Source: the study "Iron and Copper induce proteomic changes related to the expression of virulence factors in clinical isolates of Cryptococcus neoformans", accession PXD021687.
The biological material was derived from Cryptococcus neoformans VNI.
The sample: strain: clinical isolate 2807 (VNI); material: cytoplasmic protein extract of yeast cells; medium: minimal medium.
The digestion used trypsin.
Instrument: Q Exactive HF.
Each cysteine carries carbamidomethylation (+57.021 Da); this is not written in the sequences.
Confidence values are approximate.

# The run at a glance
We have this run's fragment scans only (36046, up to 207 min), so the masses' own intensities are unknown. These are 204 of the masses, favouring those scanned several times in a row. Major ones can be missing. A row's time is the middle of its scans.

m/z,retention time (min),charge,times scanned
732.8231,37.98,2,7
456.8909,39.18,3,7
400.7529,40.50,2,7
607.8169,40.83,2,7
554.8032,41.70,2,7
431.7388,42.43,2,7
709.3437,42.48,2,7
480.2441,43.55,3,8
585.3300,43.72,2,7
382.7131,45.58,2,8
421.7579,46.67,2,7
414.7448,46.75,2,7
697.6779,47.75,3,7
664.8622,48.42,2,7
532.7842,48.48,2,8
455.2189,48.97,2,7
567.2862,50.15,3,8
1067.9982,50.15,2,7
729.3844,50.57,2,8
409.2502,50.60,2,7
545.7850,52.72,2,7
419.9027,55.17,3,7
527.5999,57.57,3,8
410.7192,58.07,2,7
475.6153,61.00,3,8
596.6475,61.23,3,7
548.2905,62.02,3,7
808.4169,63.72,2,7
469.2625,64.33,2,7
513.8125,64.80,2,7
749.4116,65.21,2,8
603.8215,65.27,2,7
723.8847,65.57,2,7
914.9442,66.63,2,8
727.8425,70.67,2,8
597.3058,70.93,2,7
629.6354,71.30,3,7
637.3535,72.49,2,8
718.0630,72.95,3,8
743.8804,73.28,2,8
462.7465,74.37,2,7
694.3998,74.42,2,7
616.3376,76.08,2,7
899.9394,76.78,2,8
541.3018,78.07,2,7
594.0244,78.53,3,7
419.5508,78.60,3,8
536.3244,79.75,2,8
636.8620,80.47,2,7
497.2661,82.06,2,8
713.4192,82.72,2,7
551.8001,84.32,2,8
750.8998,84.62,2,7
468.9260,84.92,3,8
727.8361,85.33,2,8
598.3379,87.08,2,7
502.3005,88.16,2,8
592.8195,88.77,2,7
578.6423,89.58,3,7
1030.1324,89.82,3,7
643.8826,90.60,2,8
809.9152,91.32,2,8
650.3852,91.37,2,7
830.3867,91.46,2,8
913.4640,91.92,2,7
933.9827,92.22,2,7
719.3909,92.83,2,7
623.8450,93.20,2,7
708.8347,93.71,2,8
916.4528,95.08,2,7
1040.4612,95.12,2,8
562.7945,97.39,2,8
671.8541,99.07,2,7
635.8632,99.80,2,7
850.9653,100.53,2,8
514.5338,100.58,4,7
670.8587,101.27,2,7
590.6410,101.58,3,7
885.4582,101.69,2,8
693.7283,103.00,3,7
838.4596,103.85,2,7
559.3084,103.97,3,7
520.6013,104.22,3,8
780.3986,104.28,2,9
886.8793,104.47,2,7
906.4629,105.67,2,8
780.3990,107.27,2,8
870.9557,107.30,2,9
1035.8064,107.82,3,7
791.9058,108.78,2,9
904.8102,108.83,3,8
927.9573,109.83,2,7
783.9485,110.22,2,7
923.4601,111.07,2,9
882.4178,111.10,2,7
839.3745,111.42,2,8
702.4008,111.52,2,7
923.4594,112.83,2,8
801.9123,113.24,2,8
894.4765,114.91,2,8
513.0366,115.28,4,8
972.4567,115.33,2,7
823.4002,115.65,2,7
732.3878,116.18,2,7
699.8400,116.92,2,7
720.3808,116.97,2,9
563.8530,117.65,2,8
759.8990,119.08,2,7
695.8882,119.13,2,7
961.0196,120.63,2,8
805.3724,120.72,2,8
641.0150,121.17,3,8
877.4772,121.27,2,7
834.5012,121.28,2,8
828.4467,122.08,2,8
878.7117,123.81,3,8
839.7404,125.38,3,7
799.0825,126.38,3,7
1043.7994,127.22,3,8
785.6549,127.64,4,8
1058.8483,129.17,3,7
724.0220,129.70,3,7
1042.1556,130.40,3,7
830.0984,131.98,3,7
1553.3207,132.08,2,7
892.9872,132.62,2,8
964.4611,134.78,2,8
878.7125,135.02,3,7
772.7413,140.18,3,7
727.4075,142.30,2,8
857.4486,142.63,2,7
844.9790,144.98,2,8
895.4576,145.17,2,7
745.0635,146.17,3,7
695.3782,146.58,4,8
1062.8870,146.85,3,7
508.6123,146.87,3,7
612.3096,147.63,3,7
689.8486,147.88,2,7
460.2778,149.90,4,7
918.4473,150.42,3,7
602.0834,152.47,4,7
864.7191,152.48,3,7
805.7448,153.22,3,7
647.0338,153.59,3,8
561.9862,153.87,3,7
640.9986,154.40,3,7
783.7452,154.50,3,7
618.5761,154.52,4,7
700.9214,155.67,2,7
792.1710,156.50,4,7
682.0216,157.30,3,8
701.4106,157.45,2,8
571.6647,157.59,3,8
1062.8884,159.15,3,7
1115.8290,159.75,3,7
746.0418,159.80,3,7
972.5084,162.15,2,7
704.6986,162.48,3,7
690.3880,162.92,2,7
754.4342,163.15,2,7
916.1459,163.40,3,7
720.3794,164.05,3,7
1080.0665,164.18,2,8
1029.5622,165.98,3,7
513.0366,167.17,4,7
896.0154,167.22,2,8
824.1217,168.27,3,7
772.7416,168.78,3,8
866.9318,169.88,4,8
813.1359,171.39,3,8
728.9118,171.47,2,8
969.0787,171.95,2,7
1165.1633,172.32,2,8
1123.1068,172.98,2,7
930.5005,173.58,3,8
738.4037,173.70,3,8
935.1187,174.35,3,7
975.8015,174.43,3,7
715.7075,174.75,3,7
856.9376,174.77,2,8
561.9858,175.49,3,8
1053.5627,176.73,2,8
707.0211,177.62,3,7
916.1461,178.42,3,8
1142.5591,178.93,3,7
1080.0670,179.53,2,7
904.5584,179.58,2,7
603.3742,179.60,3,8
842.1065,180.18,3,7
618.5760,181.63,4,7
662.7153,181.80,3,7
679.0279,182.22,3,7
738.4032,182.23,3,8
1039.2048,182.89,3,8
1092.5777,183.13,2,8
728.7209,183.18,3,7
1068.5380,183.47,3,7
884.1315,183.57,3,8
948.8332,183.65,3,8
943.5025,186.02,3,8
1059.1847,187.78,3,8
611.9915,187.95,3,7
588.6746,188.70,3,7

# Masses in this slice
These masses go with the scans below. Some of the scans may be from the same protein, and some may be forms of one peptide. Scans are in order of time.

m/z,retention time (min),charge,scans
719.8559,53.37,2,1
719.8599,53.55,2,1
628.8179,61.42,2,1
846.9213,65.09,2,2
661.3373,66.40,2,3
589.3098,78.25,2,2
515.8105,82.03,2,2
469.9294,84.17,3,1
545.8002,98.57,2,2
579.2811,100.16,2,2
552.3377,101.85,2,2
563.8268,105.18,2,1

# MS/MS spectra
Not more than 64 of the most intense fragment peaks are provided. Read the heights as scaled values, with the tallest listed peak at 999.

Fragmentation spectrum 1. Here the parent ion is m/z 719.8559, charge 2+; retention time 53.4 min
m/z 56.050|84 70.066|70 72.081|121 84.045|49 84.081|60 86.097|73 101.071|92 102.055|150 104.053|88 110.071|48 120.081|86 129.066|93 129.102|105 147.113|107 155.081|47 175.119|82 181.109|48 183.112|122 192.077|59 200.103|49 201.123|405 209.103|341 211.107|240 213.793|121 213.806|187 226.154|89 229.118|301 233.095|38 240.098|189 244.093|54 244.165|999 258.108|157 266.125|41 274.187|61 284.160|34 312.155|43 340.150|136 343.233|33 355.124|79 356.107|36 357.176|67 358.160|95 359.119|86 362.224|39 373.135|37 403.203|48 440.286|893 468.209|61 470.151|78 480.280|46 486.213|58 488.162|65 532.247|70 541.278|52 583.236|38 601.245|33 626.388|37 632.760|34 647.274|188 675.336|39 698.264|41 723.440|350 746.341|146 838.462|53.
Suggested sequence: EVEQDDPSVPVPK
Certainty: 99%
Ions assigned:
m/z 56.050|84 [?] 70.066|70 [imm. P] 72.081|121 [imm. V] 84.045|49 [imm. E-H2O] 84.081|60 [imm. K-NH3] 86.097|73 [?] 101.071|92 [imm. Q] 102.055|150 [a1] 104.053|88 [?] 110.071|48 [?] 120.081|86 [?] 129.066|93 [?] 129.102|105 [y1-H2O] 147.113|107 [y1] 155.081|47 [?] 175.119|82 [?] 181.109|48 [?] 183.112|122 [?] 192.077|59 [?] 200.103|49 [?] 201.123|405 [a2] 209.103|341 [?] 211.107|240 [b2-H2O] 213.793|121 [?] 213.806|187 [?] 226.154|89 [y2-H2O] 229.118|301 [b2] 233.095|38 [?] 240.098|189 [internal-EQ-H2O] 244.093|54 [internal-QD] 244.165|999 [y2] 258.108|157 [internal-EQ] 266.125|41 [?] 274.187|61 [?] 284.160|34 [internal-PSV] 312.155|43 [?] 340.150|136 [b3-H2O] 343.233|33 [y3] 355.124|79 [internal-EQD-H2O] 356.107|36 [?] 357.176|67 [internal-VEQ] 358.160|95 [b3] 359.119|86 [internal-QDD] 362.224|39 [y7(2+)] 373.135|37 [internal-EQD] 403.203|48 [?] 440.286|893 [y4] 468.209|61 [b4-H2O] 470.151|78 [?] 480.280|46 [internal-PSVPV] 486.213|58 [?] 488.162|65 [internal-EQDD] 532.247|70 [?] 541.278|52 [y10(2+)] 583.236|38 [b5-H2O] 601.245|33 [b5] 626.388|37 [y6] 632.760|34 [?] 647.274|188 [?] 675.336|39 [?] 698.264|41 [b6-H2O] 723.440|350 [y7] 746.341|146 [?] 838.462|53 [y8].
Probably mixed in: AGADDKEEFMATM[Oxidation]VDENNR, 3+, precursor 720.31. Ions: b2 129.066, y1 175.119, b3 200.103, y3 403.203, y4 532.247, y5 647.274, y6 746.341

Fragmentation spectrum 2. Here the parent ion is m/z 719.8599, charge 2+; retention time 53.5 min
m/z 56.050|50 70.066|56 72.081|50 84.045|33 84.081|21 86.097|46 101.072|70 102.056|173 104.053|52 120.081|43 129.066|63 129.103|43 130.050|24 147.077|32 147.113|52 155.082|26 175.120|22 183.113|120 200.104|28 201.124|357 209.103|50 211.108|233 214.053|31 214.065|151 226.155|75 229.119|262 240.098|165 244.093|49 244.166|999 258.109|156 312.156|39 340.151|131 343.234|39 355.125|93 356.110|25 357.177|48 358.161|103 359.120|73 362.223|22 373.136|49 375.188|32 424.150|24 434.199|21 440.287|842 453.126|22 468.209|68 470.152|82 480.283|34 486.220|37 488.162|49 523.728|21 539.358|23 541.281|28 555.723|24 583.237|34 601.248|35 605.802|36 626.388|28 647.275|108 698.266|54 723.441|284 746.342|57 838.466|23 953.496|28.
The same precursor as scan 1 and at about the same time. The peaks in common include that scan's y2, y3, y4, y6, y7, y7(2+), y8 and y10(2+).
Suggested sequence: EVEQDDPSVPVPK
Certainty: 99%
Ions assigned:
m/z 56.050|50 [?] 70.066|56 [imm. P] 72.081|50 [imm. V] 84.045|33 [imm. E-H2O] 84.081|21 [imm. K-NH3] 86.097|46 [?] 101.072|70 [imm. Q] 102.056|173 [a1] 104.053|52 [?] 120.081|43 [?] 129.066|63 [?] 129.103|43 [y1-H2O] 130.050|24 [?] 147.077|32 [?] 147.113|52 [y1] 155.082|26 [?] 175.120|22 [?] 183.113|120 [?] 200.104|28 [?] 201.124|357 [a2] 209.103|50 [?] 211.108|233 [b2-H2O] 214.053|31 [?] 214.065|151 [?] 226.155|75 [y2-H2O] 229.119|262 [b2] 240.098|165 [internal-EQ-H2O] 244.093|49 [internal-QD] 244.166|999 [y2] 258.109|156 [internal-EQ] 312.156|39 [?] 340.151|131 [b3-H2O] 343.234|39 [y3] 355.125|93 [internal-EQD-H2O] 356.110|25 [?] 357.177|48 [internal-VEQ] 358.161|103 [b3] 359.120|73 [internal-QDD] 362.223|22 [y7(2+)] 373.136|49 [internal-EQD] 375.188|32 [?] 424.150|24 [?] 434.199|21 [?] 440.287|842 [y4] 453.126|22 [?] 468.209|68 [b4-H2O] 470.152|82 [?] 480.283|34 [internal-PSVPV] 486.220|37 [b4] 488.162|49 [internal-EQDD] 523.728|21 [?] 539.358|23 [y5] 541.281|28 [y10(2+)] 555.723|24 [?] 583.237|34 [b5-H2O] 601.248|35 [b5] 605.802|36 [y11(2+)] 626.388|28 [y6] 647.275|108 [?] 698.266|54 [b6-H2O] 723.441|284 [y7] 746.342|57 [?] 838.466|23 [y8] 953.496|28 [y9].

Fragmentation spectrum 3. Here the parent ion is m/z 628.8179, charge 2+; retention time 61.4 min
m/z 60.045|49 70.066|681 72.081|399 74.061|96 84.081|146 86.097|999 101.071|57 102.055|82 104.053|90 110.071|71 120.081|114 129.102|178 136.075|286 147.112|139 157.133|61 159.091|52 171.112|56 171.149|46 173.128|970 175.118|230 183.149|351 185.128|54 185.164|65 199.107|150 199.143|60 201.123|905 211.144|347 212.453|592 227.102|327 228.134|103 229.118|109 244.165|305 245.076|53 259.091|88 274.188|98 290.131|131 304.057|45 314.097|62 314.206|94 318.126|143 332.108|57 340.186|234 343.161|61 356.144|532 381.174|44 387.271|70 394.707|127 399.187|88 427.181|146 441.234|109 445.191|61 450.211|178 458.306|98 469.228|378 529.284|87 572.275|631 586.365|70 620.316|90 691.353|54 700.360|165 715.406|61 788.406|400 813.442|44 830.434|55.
Suggested sequence: LPEEPAGIGMSR
Certainty: 99%
Ions assigned:
m/z 60.045|49 [imm. S] 70.066|681 [imm. P] 72.081|399 [?] 74.061|96 [?] 84.081|146 [?] 86.097|999 [imm. L/I] 101.071|57 [?] 102.055|82 [imm. E] 104.053|90 [imm. M] 110.071|71 [?] 120.081|114 [?] 129.102|178 [?] 136.075|286 [?] 147.112|139 [?] 157.133|61 [?] 159.091|52 [?] 171.112|56 [?] 171.149|46 [?] 173.128|970 [?] 175.118|230 [y1] 183.149|351 [a2] 185.128|54 [?] 185.164|65 [?] 199.107|150 [?] 199.143|60 [?] 201.123|905 [?] 211.144|347 [b2] 212.453|592 [?] 227.102|327 [?] 228.134|103 [internal-GIG] 229.118|109 [?] 244.165|305 [?] 245.076|53 [?] 259.091|88 [?] 274.188|98 [?] 290.131|131 [?] 304.057|45 [?] 314.097|62 [?] 314.206|94 [?] 318.126|143 [?] 332.108|57 [?] 340.186|234 [b3] 343.161|61 [?] 356.144|532 [internal-PEE] 381.174|44 [?] 387.271|70 [?] 394.707|127 [y8(2+)] 399.187|88 [?] 427.181|146 [internal-EEPA] 441.234|109 [a4] 445.191|61 [?] 450.211|178 [y4] 458.306|98 [?] 469.228|378 [b4] 529.284|87 [?] 572.275|631 [y11(2+)] 586.365|70 [?] 620.316|90 [y6] 691.353|54 [y7] 700.360|165 [?] 715.406|61 [?] 788.406|400 [y8] 813.442|44 [?] 830.434|55 [?].

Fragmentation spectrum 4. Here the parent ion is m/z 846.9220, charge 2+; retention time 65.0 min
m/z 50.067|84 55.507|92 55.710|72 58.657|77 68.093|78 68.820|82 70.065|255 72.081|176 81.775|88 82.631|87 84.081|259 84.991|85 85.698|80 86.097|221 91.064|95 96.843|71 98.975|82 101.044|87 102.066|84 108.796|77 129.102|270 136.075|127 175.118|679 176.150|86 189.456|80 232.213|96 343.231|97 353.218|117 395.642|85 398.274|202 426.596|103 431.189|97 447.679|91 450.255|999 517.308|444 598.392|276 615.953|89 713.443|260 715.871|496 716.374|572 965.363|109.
Suggested sequence: no confident match

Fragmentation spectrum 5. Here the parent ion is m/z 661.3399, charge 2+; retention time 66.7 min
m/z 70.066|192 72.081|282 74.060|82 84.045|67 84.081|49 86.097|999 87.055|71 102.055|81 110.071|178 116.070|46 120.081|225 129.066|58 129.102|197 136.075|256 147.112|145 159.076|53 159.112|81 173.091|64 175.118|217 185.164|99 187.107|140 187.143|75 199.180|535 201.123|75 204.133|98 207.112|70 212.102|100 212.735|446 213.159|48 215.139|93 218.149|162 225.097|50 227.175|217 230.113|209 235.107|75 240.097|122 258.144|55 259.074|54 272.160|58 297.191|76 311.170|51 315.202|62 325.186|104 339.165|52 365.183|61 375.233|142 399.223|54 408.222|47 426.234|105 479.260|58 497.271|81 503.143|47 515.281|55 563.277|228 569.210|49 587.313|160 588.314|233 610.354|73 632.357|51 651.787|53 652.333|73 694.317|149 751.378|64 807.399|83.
Suggested sequence: AGTLTALMGSSGAGK
Certainty: 99%
Ions assigned:
m/z 70.066|192 [?] 72.081|282 [?] 74.060|82 [imm. T] 84.045|67 [?] 84.081|49 [imm. K-NH3] 86.097|999 [imm. L/I] 87.055|71 [?] 102.055|81 [?] 110.071|178 [?] 116.070|46 [?] 120.081|225 [?] 129.066|58 [b2] 129.102|197 [y1-H2O] 136.075|256 [?] 147.112|145 [y1] 159.076|53 [?] 159.112|81 [?] 173.091|64 [?] 175.118|217 [?] 185.164|99 [?] 187.107|140 [y2-NH3] 187.143|75 [?] 199.180|535 [?] 201.123|75 [?] 204.133|98 [y2] 207.112|70 [?] 212.102|100 [b3-H2O] 212.735|446 [?] 213.159|48 [?] 215.139|93 [?] 218.149|162 [?] 225.097|50 [?] 227.175|217 [?] 230.113|209 [b3] 235.107|75 [?] 240.097|122 [?] 258.144|55 [y3-NH3] 259.074|54 [?] 272.160|58 [internal-GTL] 297.191|76 [?] 311.170|51 [?] 315.202|62 [?] 325.186|104 [b4-H2O] 339.165|52 [?] 365.183|61 [?] 375.233|142 [?] 399.223|54 [?] 408.222|47 [?] 426.234|105 [b5-H2O] 479.260|58 [?] 497.271|81 [b6-H2O] 503.143|47 [?] 515.281|55 [b6] 563.277|228 [y7] 569.210|49 [?] 587.313|160 [?] 588.314|233 [?] 610.354|73 [b7-H2O] 632.357|51 [?] 651.787|53 [?] 652.333|73 [p-H2O(2+)] 694.317|149 [y8] 751.378|64 [?] 807.399|83 [y9].

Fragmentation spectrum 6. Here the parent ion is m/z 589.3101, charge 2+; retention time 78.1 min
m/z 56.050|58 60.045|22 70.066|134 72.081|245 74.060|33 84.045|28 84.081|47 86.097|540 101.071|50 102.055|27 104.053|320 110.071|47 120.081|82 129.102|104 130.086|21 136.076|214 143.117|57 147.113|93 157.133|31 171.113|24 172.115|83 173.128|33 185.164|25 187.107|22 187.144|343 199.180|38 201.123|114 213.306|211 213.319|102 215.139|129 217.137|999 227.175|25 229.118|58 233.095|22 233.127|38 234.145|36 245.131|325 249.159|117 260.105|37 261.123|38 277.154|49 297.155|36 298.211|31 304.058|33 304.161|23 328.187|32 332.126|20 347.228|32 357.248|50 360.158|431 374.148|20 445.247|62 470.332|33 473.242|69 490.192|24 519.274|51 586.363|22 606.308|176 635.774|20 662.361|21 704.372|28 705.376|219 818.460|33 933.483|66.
Suggested sequence: MIDIVSGDLSK
Certainty: 99%
Ions assigned:
m/z 56.050|58 [?] 60.045|22 [imm. S] 70.066|134 [?] 72.081|245 [imm. V] 74.060|33 [?] 84.045|28 [?] 84.081|47 [imm. K-NH3] 86.097|540 [imm. L/I] 101.071|50 [?] 102.055|27 [?] 104.053|320 [imm. M] 110.071|47 [?] 120.081|82 [?] 129.102|104 [y1-H2O] 130.086|21 [y1-NH3] 136.076|214 [?] 143.117|57 [?] 147.113|93 [y1] 157.133|31 [?] 171.113|24 [?] 172.115|83 [?] 173.128|33 [internal-LS-CO] 185.164|25 [?] 187.107|22 [internal-VS] 187.144|343 [?] 199.180|38 [?] 201.123|114 [internal-LS] 213.306|211 [?] 213.319|102 [?] 215.139|129 [?] 217.137|999 [a2] 227.175|25 [?] 229.118|58 [internal-ID] 233.095|22 [?] 233.127|38 [?] 234.145|36 [y2] 245.131|325 [b2] 249.159|117 [?] 260.105|37 [?] 261.123|38 [?] 277.154|49 [?] 297.155|36 [?] 298.211|31 [?] 304.058|33 [?] 304.161|23 [?] 328.187|32 [internal-DIV] 332.126|20 [?] 347.228|32 [y3] 357.248|50 [?] 360.158|431 [b3] 374.148|20 [?] 445.247|62 [a4] 470.332|33 [?] 473.242|69 [b4] 490.192|24 [?] 519.274|51 [y5] 586.363|22 [?] 606.308|176 [y6] 635.774|20 [?] 662.361|21 [?] 704.372|28 [?] 705.376|219 [y7] 818.460|33 [y8] 933.483|66 [y9].

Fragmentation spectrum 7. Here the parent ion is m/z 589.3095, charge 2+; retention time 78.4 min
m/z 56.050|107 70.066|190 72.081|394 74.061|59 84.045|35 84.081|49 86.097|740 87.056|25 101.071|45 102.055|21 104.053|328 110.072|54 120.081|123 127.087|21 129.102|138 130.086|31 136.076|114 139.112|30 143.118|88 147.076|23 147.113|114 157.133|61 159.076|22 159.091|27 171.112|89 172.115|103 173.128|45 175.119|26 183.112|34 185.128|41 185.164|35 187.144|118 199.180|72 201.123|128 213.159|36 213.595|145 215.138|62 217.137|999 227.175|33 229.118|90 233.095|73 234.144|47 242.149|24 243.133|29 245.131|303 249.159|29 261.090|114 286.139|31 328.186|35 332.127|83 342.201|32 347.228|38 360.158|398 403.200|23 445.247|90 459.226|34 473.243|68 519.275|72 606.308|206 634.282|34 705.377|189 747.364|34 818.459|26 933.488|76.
The same precursor as scan 6 and at about the same time. Recurring here: that scan's y1, y2, y3, y5, y6, y7, y8 and y9.
Suggested sequence: MIDIVSGDLSK
Certainty: 99%
Ions assigned:
m/z 56.050|107 [?] 70.066|190 [?] 72.081|394 [imm. V] 74.061|59 [?] 84.045|35 [?] 84.081|49 [imm. K-NH3] 86.097|740 [imm. L/I] 87.056|25 [?] 101.071|45 [?] 102.055|21 [?] 104.053|328 [imm. M] 110.072|54 [?] 120.081|123 [?] 127.087|21 [?] 129.102|138 [y1-H2O] 130.086|31 [y1-NH3] 136.076|114 [?] 139.112|30 [?] 143.118|88 [?] 147.076|23 [?] 147.113|114 [y1] 157.133|61 [?] 159.076|22 [?] 159.091|27 [?] 171.112|89 [?] 172.115|103 [?] 173.128|45 [internal-LS-CO] 175.119|26 [?] 183.112|34 [internal-LS-H2O] 185.128|41 [?] 185.164|35 [internal-IV-CO] 187.144|118 [?] 199.180|72 [?] 201.123|128 [internal-LS] 213.159|36 [internal-IV] 213.595|145 [?] 215.138|62 [?] 217.137|999 [a2] 227.175|33 [?] 229.118|90 [internal-ID] 233.095|73 [?] 234.144|47 [y2] 242.149|24 [?] 243.133|29 [?] 245.131|303 [b2] 249.159|29 [?] 261.090|114 [?] 286.139|31 [internal-GDL] 328.186|35 [internal-DIV] 332.127|83 [?] 342.201|32 [internal-IDI] 347.228|38 [y3] 360.158|398 [b3] 403.200|23 [?] 445.247|90 [a4] 459.226|34 [?] 473.243|68 [b4] 519.275|72 [y5] 606.308|206 [y6] 634.282|34 [?] 705.377|189 [y7] 747.364|34 [?] 818.459|26 [y8] 933.488|76 [y9].

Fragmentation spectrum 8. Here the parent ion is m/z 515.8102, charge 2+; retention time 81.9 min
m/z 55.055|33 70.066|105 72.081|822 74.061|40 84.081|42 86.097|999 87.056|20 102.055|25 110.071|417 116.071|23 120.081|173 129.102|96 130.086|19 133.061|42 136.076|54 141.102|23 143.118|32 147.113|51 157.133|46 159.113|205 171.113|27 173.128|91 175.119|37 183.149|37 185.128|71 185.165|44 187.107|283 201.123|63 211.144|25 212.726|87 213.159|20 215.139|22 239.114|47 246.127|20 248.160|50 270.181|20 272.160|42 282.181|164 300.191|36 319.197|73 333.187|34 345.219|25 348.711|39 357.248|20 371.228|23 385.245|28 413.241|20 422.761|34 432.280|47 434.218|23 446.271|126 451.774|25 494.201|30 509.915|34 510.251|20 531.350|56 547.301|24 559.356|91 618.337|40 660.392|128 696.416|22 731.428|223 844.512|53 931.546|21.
Suggested sequence: VSIAEVLATK
Certainty: 99%
Ions assigned:
m/z 55.055|33 [?] 70.066|105 [?] 72.081|822 [imm. V] 74.061|40 [imm. T] 84.081|42 [imm. K-NH3] 86.097|999 [imm. L/I] 87.056|20 [?] 102.055|25 [imm. E] 110.071|417 [?] 116.071|23 [?] 120.081|173 [?] 129.102|96 [y1-H2O] 130.086|19 [y1-NH3] 133.061|42 [?] 136.076|54 [?] 141.102|23 [?] 143.118|32 [?] 147.113|51 [y1] 157.133|46 [internal-IA-CO] 159.113|205 [a2] 171.113|27 [?] 173.128|91 [internal-SI-CO] 175.119|37 [?] 183.149|37 [?] 185.128|71 [internal-IA] 185.165|44 [internal-VL-CO] 187.107|283 [b2] 201.123|63 [internal-SI] 211.144|25 [?] 212.726|87 [?] 213.159|20 [internal-VL] 215.139|22 [?] 239.114|47 [?] 246.127|20 [?] 248.160|50 [y2] 270.181|20 [?] 272.160|42 [internal-SIA] 282.181|164 [b3-H2O] 300.191|36 [b3] 319.197|73 [y3] 333.187|34 [?] 345.219|25 [?] 348.711|39 [?] 357.248|20 [?] 371.228|23 [b4] 385.245|28 [internal-VLAT] 413.241|20 [internal-IAEV] 422.761|34 [y8(2+)] 432.280|47 [y4] 434.218|23 [?] 446.271|126 [?] 451.774|25 [?] 494.201|30 [?] 509.915|34 [?] 510.251|20 [?] 531.350|56 [y5] 547.301|24 [?] 559.356|91 [?] 618.337|40 [?] 660.392|128 [y6] 696.416|22 [?] 731.428|223 [y7] 844.512|53 [y8] 931.546|21 [y9].

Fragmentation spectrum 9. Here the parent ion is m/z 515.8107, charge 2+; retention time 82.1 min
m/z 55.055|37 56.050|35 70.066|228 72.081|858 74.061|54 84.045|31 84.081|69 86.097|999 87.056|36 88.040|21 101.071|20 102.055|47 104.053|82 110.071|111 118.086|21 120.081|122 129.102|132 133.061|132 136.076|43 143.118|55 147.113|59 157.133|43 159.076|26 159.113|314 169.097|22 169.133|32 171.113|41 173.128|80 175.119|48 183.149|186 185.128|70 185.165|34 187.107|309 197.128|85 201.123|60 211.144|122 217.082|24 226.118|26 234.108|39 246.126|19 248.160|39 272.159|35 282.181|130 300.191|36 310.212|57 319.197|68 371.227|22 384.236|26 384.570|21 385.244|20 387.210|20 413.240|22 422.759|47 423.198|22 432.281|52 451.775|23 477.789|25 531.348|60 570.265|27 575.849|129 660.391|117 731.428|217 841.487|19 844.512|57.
The same precursor as scan 8 and at about the same time. Recurring here: scan 8's y2, y3, y4, y5, y6, y7, y8 and y8(2+).
Suggested sequence: VSIAEVLATK
Certainty: 99%
Ions assigned:
m/z 55.055|37 [?] 56.050|35 [?] 70.066|228 [?] 72.081|858 [imm. V] 74.061|54 [imm. T] 84.045|31 [imm. E-H2O] 84.081|69 [imm. K-NH3] 86.097|999 [imm. L/I] 87.056|36 [?] 88.040|21 [?] 101.071|20 [?] 102.055|47 [imm. E] 104.053|82 [?] 110.071|111 [?] 118.086|21 [?] 120.081|122 [?] 129.102|132 [y1-H2O] 133.061|132 [?] 136.076|43 [?] 143.118|55 [?] 147.113|59 [y1] 157.133|43 [internal-IA-CO] 159.076|26 [?] 159.113|314 [a2] 169.097|22 [b2-H2O] 169.133|32 [?] 171.113|41 [?] 173.128|80 [internal-SI-CO] 175.119|48 [?] 183.149|186 [?] 185.128|70 [internal-IA] 185.165|34 [?] 187.107|309 [b2] 197.128|85 [?] 201.123|60 [internal-SI] 211.144|122 [?] 217.082|24 [?] 226.118|26 [?] 234.108|39 [?] 246.126|19 [?] 248.160|39 [y2] 272.159|35 [internal-SIA] 282.181|130 [b3-H2O] 300.191|36 [b3] 310.212|57 [?] 319.197|68 [y3] 371.227|22 [b4] 384.236|26 [?] 384.570|21 [?] 385.244|20 [internal-VLAT] 387.210|20 [?] 413.240|22 [internal-IAEV] 422.759|47 [y8(2+)] 423.198|22 [?] 432.281|52 [y4] 451.775|23 [?] 477.789|25 [?] 531.348|60 [y5] 570.265|27 [?] 575.849|129 [?] 660.391|117 [y6] 731.428|217 [y7] 841.487|19 [?] 844.512|57 [y8].

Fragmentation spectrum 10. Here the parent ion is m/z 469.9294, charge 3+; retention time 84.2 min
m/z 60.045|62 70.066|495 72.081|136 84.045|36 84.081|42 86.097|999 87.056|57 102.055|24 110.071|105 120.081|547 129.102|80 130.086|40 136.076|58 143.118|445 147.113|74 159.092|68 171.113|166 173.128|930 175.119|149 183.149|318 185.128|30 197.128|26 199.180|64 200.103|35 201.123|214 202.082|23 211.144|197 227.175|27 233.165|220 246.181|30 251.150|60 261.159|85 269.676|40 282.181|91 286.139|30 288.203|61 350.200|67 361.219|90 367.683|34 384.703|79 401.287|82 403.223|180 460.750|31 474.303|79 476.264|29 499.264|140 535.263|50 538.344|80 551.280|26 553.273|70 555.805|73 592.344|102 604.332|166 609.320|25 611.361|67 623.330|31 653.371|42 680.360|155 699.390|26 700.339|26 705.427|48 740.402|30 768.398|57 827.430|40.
Suggested sequence: SLPLAWEHLSVR
Certainty: 99%
Ions assigned:
m/z 60.045|62 [a1] 70.066|495 [imm. P] 72.081|136 [imm. V] 84.045|36 [imm. E-H2O] 84.081|42 [?] 86.097|999 [imm. L/I] 87.056|57 [?] 102.055|24 [imm. E] 110.071|105 [imm. H] 120.081|547 [?] 129.102|80 [?] 130.086|40 [?] 136.076|58 [?] 143.118|445 [?] 147.113|74 [?] 159.092|68 [imm. W] 171.113|166 [?] 173.128|930 [a2] 175.119|149 [y1] 183.149|318 [internal-LP-CO] 185.128|30 [internal-LA] 197.128|26 [?] 199.180|64 [?] 200.103|35 [?] 201.123|214 [b2] 202.082|23 [?] 211.144|197 [internal-LP] 227.175|27 [?] 233.165|220 [?] 246.181|30 [?] 251.150|60 [?] 261.159|85 [?] 269.676|40 [?] 282.181|91 [internal-PLA] 286.139|30 [?] 288.203|61 [?] 350.200|67 [?] 361.219|90 [y3] 367.683|34 [?] 384.703|79 [?] 401.287|82 [?] 403.223|180 [y10(3+)] 460.750|31 [?] 474.303|79 [y4] 476.264|29 [?] 499.264|140 [y8(2+)] 535.263|50 [?] 538.344|80 [?] 551.280|26 [?] 553.273|70 [?] 555.805|73 [y9(2+)] 592.344|102 [?] 604.332|166 [y10(2+)] 609.320|25 [?] 611.361|67 [y5] 623.330|31 [?] 653.371|42 [?] 680.360|155 [?] 699.390|26 [?] 700.339|26 [?] 705.427|48 [?] 740.402|30 [y6] 768.398|57 [?] 827.430|40 [?].
Probably mixed in: HISQSFIAQFVK, 3+, precursor 468.93. Ions: y1 147.113, y2 246.181, b2 251.150, b5 553.273, y5 592.344, b6 700.339, y6 705.427

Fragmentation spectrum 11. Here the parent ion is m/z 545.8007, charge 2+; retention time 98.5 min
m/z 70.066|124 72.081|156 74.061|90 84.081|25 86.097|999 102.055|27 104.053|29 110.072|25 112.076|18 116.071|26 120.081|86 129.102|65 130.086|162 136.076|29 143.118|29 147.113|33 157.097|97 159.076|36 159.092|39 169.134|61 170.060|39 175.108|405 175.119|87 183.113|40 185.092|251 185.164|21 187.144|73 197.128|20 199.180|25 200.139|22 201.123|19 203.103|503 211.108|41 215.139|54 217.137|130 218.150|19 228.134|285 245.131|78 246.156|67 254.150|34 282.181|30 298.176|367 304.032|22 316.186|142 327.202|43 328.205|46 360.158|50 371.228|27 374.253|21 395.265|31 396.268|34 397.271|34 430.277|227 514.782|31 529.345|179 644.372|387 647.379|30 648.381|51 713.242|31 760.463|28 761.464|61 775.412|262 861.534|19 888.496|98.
Suggested sequence: TTLMDVLAAR
Certainty: 99%
Ions assigned:
m/z 70.066|124 [?] 72.081|156 [imm. V] 74.061|90 [a1] 84.081|25 [?] 86.097|999 [imm. L/I] 102.055|27 [?] 104.053|29 [imm. M] 110.072|25 [?] 112.076|18 [?] 116.071|26 [?] 120.081|86 [?] 129.102|65 [?] 130.086|162 [?] 136.076|29 [?] 143.118|29 [?] 147.113|33 [?] 157.097|97 [?] 159.076|36 [?] 159.092|39 [?] 169.134|61 [?] 170.060|39 [?] 175.108|405 [a2] 175.119|87 [y1] 183.113|40 [?] 185.092|251 [b2-H2O] 185.164|21 [?] 187.144|73 [internal-TL-CO] 197.128|20 [internal-TL-H2O] 199.180|25 [?] 200.139|22 [?] 201.123|19 [?] 203.103|503 [b2] 211.108|41 [?] 215.139|54 [internal-TL] 217.137|130 [internal-LM-CO] 218.150|19 [?] 228.134|285 [?] 245.131|78 [internal-LM] 246.156|67 [y2] 254.150|34 [?] 282.181|30 [?] 298.176|367 [b3-H2O] 304.032|22 [?] 316.186|142 [b3] 327.202|43 [?] 328.205|46 [?] 360.158|50 [internal-LMD] 371.228|27 [?] 374.253|21 [?] 395.265|31 [?] 396.268|34 [?] 397.271|34 [?] 430.277|227 [y4] 514.782|31 [?] 529.345|179 [y5] 644.372|387 [y6] 647.379|30 [?] 648.381|51 [?] 713.242|31 [?] 760.463|28 [?] 761.464|61 [?] 775.412|262 [y7] 861.534|19 [?] 888.496|98 [y8].

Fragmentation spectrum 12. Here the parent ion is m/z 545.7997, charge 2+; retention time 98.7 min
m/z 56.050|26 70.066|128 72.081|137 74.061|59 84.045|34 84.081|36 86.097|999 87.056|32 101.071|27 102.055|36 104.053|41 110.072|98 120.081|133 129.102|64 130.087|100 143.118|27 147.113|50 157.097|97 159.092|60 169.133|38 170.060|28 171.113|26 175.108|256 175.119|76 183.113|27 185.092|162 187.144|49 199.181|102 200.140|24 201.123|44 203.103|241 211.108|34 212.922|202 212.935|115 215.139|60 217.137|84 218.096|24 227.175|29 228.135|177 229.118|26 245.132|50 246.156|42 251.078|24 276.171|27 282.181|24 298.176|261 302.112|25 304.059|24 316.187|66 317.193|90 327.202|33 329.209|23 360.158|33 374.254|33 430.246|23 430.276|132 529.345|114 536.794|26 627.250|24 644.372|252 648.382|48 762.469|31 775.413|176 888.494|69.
The same precursor as scan 11 and at about the same time. Recurring here: that scan's b3, y1, y2, y4, y5, y6, y7 and y8.
Suggested sequence: TTLMDVLAAR
Certainty: 99%
Ions assigned:
m/z 56.050|26 [?] 70.066|128 [?] 72.081|137 [imm. V] 74.061|59 [a1] 84.045|34 [?] 84.081|36 [?] 86.097|999 [imm. L/I] 87.056|32 [?] 101.071|27 [?] 102.055|36 [?] 104.053|41 [imm. M] 110.072|98 [?] 120.081|133 [?] 129.102|64 [?] 130.087|100 [?] 143.118|27 [?] 147.113|50 [?] 157.097|97 [?] 159.092|60 [?] 169.133|38 [?] 170.060|28 [?] 171.113|26 [?] 175.108|256 [a2] 175.119|76 [y1] 183.113|27 [?] 185.092|162 [b2-H2O] 187.144|49 [internal-TL-CO] 199.181|102 [?] 200.140|24 [?] 201.123|44 [?] 203.103|241 [b2] 211.108|34 [?] 212.922|202 [?] 212.935|115 [?] 215.139|60 [internal-TL] 217.137|84 [internal-LM-CO] 218.096|24 [?] 227.175|29 [?] 228.135|177 [?] 229.118|26 [?] 245.132|50 [internal-LM] 246.156|42 [y2] 251.078|24 [?] 276.171|27 [?] 282.181|24 [?] 298.176|261 [b3-H2O] 302.112|25 [?] 304.059|24 [?] 316.187|66 [b3] 317.193|90 [y3] 327.202|33 [?] 329.209|23 [?] 360.158|33 [internal-LMD] 374.254|33 [?] 430.246|23 [?] 430.276|132 [y4] 529.345|114 [y5] 536.794|26 [p-H2O(2+)] 627.250|24 [?] 644.372|252 [y6] 648.382|48 [?] 762.469|31 [?] 775.413|176 [y7] 888.494|69 [y8].

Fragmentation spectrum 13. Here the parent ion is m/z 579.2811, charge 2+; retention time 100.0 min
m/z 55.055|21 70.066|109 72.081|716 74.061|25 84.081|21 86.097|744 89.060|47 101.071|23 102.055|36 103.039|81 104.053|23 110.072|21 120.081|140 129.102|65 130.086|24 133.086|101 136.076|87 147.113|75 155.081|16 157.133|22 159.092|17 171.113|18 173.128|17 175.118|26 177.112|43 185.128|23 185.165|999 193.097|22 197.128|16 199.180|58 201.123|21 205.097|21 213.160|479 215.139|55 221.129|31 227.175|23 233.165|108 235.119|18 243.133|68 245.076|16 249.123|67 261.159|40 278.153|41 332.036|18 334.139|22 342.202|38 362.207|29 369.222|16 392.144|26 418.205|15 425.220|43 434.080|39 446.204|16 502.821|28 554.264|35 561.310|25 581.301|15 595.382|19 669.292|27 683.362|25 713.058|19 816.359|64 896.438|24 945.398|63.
Suggested sequence: VLEFDEFMK
Certainty: 99%
Ions assigned:
m/z 55.055|21 [?] 70.066|109 [?] 72.081|716 [imm. V] 74.061|25 [?] 84.081|21 [imm. K-NH3] 86.097|744 [imm. L/I] 89.060|47 [?] 101.071|23 [?] 102.055|36 [imm. E] 103.039|81 [?] 104.053|23 [imm. M] 110.072|21 [?] 120.081|140 [imm. F] 129.102|65 [y1-H2O] 130.086|24 [y1-NH3] 133.086|101 [?] 136.076|87 [?] 147.113|75 [y1] 155.081|16 [?] 157.133|22 [?] 159.092|17 [?] 171.113|18 [?] 173.128|17 [?] 175.118|26 [?] 177.112|43 [?] 185.128|23 [?] 185.165|999 [a2] 193.097|22 [?] 197.128|16 [?] 199.180|58 [?] 201.123|21 [?] 205.097|21 [?] 213.160|479 [b2] 215.139|55 [internal-LE-CO] 221.129|31 [?] 227.175|23 [?] 233.165|108 [?] 235.119|18 [?] 243.133|68 [internal-LE] 245.076|16 [internal-DE] 249.123|67 [?] 261.159|40 [?] 278.153|41 [y2] 332.036|18 [?] 334.139|22 [?] 342.202|38 [b3] 362.207|29 [?] 369.222|16 [?] 392.144|26 [internal-EFD] 418.205|15 [?] 425.220|43 [y3] 434.080|39 [?] 446.204|16 [?] 502.821|28 [?] 554.264|35 [y4] 561.310|25 [?] 581.301|15 [?] 595.382|19 [?] 669.292|27 [y5] 683.362|25 [?] 713.058|19 [?] 816.359|64 [y6] 896.438|24 [?] 945.398|63 [y7].

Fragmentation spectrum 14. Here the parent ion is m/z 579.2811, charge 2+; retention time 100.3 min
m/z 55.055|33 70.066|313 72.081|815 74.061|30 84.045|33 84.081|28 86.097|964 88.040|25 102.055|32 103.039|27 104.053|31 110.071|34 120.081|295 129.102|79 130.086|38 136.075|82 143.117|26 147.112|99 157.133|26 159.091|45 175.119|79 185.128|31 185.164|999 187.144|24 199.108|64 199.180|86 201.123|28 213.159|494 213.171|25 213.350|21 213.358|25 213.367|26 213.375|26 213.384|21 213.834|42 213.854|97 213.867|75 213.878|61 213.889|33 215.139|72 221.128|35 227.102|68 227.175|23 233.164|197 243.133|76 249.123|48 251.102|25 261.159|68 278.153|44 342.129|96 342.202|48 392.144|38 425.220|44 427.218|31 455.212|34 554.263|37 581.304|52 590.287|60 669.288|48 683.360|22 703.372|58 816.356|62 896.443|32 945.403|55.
The same precursor as scan 13 and at about the same time. The peaks in common include that scan's b3, y1, y2, y3, y4, y5, y6 and y7.
Suggested sequence: VLEFDEFMK
Certainty: 99%
Ions assigned:
m/z 55.055|33 [?] 70.066|313 [?] 72.081|815 [imm. V] 74.061|30 [?] 84.045|33 [imm. E-H2O] 84.081|28 [imm. K-NH3] 86.097|964 [imm. L/I] 88.040|25 [imm. D] 102.055|32 [imm. E] 103.039|27 [?] 104.053|31 [imm. M] 110.071|34 [?] 120.081|295 [imm. F] 129.102|79 [y1-H2O] 130.086|38 [y1-NH3] 136.075|82 [?] 143.117|26 [?] 147.112|99 [y1] 157.133|26 [?] 159.091|45 [?] 175.119|79 [?] 185.128|31 [?] 185.164|999 [a2] 187.144|24 [?] 199.108|64 [?] 199.180|86 [?] 201.123|28 [?] 213.159|494 [b2] 213.171|25 [?] 213.350|21 [?] 213.358|25 [?] 213.367|26 [?] 213.375|26 [?] 213.384|21 [?] 213.834|42 [?] 213.854|97 [?] 213.867|75 [?] 213.878|61 [?] 213.889|33 [?] 215.139|72 [internal-LE-CO] 221.128|35 [?] 227.102|68 [?] 227.175|23 [?] 233.164|197 [?] 243.133|76 [internal-LE] 249.123|48 [?] 251.102|25 [?] 261.159|68 [?] 278.153|44 [y2] 342.129|96 [?] 342.202|48 [b3] 392.144|38 [internal-EFD] 425.220|44 [y3] 427.218|31 [?] 455.212|34 [?] 554.263|37 [y4] 581.304|52 [?] 590.287|60 [?] 669.288|48 [y5] 683.360|22 [?] 703.372|58 [?] 816.356|62 [y6] 896.443|32 [?] 945.403|55 [y7].

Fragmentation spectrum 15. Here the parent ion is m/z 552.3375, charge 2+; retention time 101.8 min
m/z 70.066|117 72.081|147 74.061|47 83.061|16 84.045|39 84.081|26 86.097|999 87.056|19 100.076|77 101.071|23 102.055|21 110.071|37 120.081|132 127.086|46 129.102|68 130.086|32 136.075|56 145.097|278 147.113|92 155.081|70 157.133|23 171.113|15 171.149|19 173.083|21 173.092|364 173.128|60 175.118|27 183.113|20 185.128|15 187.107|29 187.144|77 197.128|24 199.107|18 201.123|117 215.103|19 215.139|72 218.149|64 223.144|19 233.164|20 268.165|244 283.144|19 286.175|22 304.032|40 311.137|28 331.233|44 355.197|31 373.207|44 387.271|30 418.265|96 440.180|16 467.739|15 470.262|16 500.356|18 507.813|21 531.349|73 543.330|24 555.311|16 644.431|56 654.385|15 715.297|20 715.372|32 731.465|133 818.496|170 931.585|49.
Suggested sequence: ATLSSLLSLAK
Certainty: 99%
Ions assigned:
m/z 70.066|117 [?] 72.081|147 [?] 74.061|47 [imm. T] 83.061|16 [?] 84.045|39 [?] 84.081|26 [imm. K-NH3] 86.097|999 [imm. L/I] 87.056|19 [?] 100.076|77 [?] 101.071|23 [?] 102.055|21 [?] 110.071|37 [?] 120.081|132 [?] 127.086|46 [?] 129.102|68 [y1-H2O] 130.086|32 [y1-NH3] 136.075|56 [?] 145.097|278 [a2] 147.113|92 [y1] 155.081|70 [b2-H2O] 157.133|23 [internal-LA-CO] 171.113|15 [?] 171.149|19 [?] 173.083|21 [?] 173.092|364 [b2] 173.128|60 [?] 175.118|27 [?] 183.113|20 [?] 185.128|15 [internal-LA] 187.107|29 [?] 187.144|77 [internal-TL-CO] 197.128|24 [internal-TL-H2O] 199.107|18 [?] 201.123|117 [y2-NH3] 215.103|19 [?] 215.139|72 [internal-TL] 218.149|64 [y2] 223.144|19 [?] 233.164|20 [?] 268.165|244 [b3-H2O] 283.144|19 [?] 286.175|22 [b3] 304.032|40 [?] 311.137|28 [?] 331.233|44 [y3] 355.197|31 [b4-H2O] 373.207|44 [b4] 387.271|30 [?] 418.265|96 [y4] 440.180|16 [?] 467.739|15 [?] 470.262|16 [?] 500.356|18 [?] 507.813|21 [y10-H2O(2+)] 531.349|73 [y5] 543.330|24 [p-H2O(2+)] 555.311|16 [b6-H2O] 644.431|56 [y6] 654.385|15 [?] 715.297|20 [?] 715.372|32 [?] 731.465|133 [y7] 818.496|170 [y8] 931.585|49 [y9].

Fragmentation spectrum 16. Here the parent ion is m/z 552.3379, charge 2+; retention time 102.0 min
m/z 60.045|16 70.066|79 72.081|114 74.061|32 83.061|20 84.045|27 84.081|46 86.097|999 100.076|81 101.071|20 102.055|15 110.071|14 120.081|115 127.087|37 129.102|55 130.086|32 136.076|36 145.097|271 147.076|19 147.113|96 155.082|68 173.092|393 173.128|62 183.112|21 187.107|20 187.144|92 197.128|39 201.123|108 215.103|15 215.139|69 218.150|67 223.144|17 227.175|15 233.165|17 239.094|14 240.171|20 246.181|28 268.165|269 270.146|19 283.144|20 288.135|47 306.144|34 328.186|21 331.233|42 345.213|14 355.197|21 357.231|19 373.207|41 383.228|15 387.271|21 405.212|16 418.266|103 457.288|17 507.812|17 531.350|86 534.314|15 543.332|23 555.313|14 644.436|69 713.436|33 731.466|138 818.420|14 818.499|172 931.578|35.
The same precursor as scan 15 and at about the same time. Shared peaks include that scan's y2, y3, y4, y5, y6, y7, y8 and y9.
Suggested sequence: ATLSSLLSLAK
Certainty: 99%
Ions assigned:
m/z 60.045|16 [imm. S] 70.066|79 [?] 72.081|114 [?] 74.061|32 [imm. T] 83.061|20 [?] 84.045|27 [?] 84.081|46 [imm. K-NH3] 86.097|999 [imm. L/I] 100.076|81 [?] 101.071|20 [?] 102.055|15 [?] 110.071|14 [?] 120.081|115 [?] 127.087|37 [?] 129.102|55 [y1-H2O] 130.086|32 [y1-NH3] 136.076|36 [?] 145.097|271 [a2] 147.076|19 [?] 147.113|96 [y1] 155.082|68 [b2-H2O] 173.092|393 [b2] 173.128|62 [?] 183.112|21 [?] 187.107|20 [?] 187.144|92 [internal-TL-CO] 197.128|39 [internal-TL-H2O] 201.123|108 [y2-NH3] 215.103|15 [?] 215.139|69 [internal-TL] 218.150|67 [y2] 223.144|17 [?] 227.175|15 [internal-LL] 233.165|17 [?] 239.094|14 [?] 240.171|20 [?] 246.181|28 [?] 268.165|269 [b3-H2O] 270.146|19 [?] 283.144|20 [?] 288.135|47 [?] 306.144|34 [?] 328.186|21 [?] 331.233|42 [y3] 345.213|14 [a4] 355.197|21 [b4-H2O] 357.231|19 [y7-H2O(2+)] 373.207|41 [b4] 383.228|15 [?] 387.271|21 [?] 405.212|16 [?] 418.266|103 [y4] 457.288|17 [y9-H2O(2+)] 507.812|17 [y10-H2O(2+)] 531.350|86 [y5] 534.314|15 [?] 543.332|23 [p-H2O(2+)] 555.313|14 [b6-H2O] 644.436|69 [y6] 713.436|33 [?] 731.466|138 [y7] 818.420|14 [?] 818.499|172 [y8] 931.578|35 [y9].

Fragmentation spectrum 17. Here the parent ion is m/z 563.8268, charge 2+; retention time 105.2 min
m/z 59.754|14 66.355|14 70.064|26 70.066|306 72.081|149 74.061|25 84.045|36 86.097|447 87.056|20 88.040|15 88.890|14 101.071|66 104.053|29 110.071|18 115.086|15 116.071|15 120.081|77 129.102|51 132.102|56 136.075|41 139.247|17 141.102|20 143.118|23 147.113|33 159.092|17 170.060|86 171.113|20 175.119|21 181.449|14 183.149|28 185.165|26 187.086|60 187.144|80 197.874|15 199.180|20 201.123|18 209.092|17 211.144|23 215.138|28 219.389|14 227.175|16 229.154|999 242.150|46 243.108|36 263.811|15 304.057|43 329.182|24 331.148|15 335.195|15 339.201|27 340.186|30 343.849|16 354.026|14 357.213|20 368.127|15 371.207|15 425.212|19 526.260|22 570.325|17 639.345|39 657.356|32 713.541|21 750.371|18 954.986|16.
Suggested sequence: no reliable match

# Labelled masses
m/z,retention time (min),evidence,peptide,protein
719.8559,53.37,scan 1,EVEQDDPSVPVPK,CORD and CS domain-containing protein (J9VU10)
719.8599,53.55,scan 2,EVEQDDPSVPVPK,CORD and CS domain-containing protein (J9VU10)
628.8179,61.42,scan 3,LPEEPAGIGMSR,ABC transporter (J9VIF5)
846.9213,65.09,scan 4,unlabelled,-
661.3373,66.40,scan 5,AGTLTALMGSSGAGK,ABC transporter (J9VIF5)
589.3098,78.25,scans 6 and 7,MIDIVSGDLSK,ABC transporter (J9VIF5)
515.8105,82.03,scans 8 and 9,VSIAEVLATK,ABC transporter (J9VIF5)
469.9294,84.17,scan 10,SLPLAWEHLSVR,ABC transporter (J9VIF5)
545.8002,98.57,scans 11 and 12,TTLMDVLAAR,ABC transporter (J9VIF5)
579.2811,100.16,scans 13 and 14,VLEFDEFMK,CORD and CS domain-containing protein (J9VU10)
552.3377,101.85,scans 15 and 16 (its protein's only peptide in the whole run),ATLSSLLSLAK,3-methyl-2-oxobutanoate hydroxymethyltransferase (J9VW22) (rests on one peptide)
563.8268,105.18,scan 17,unlabelled,-

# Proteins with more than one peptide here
- Scans 1, 2, 13 and 14: 2 peptides of CORD and CS domain-containing protein (CNAG_01553, J9VU10). These scans cover residues 151-163 and 214-222 of its 375 residues.
- Scans 3, 5, 6, 7, 8, 9, 10, 11 and 12: 6 peptides of ABC transporter (CNAG_07799, J9VIF5). These scans cover residues 66-77, 248-259, 300-309, 867-891 and 1089-1099 of its 1462 residues.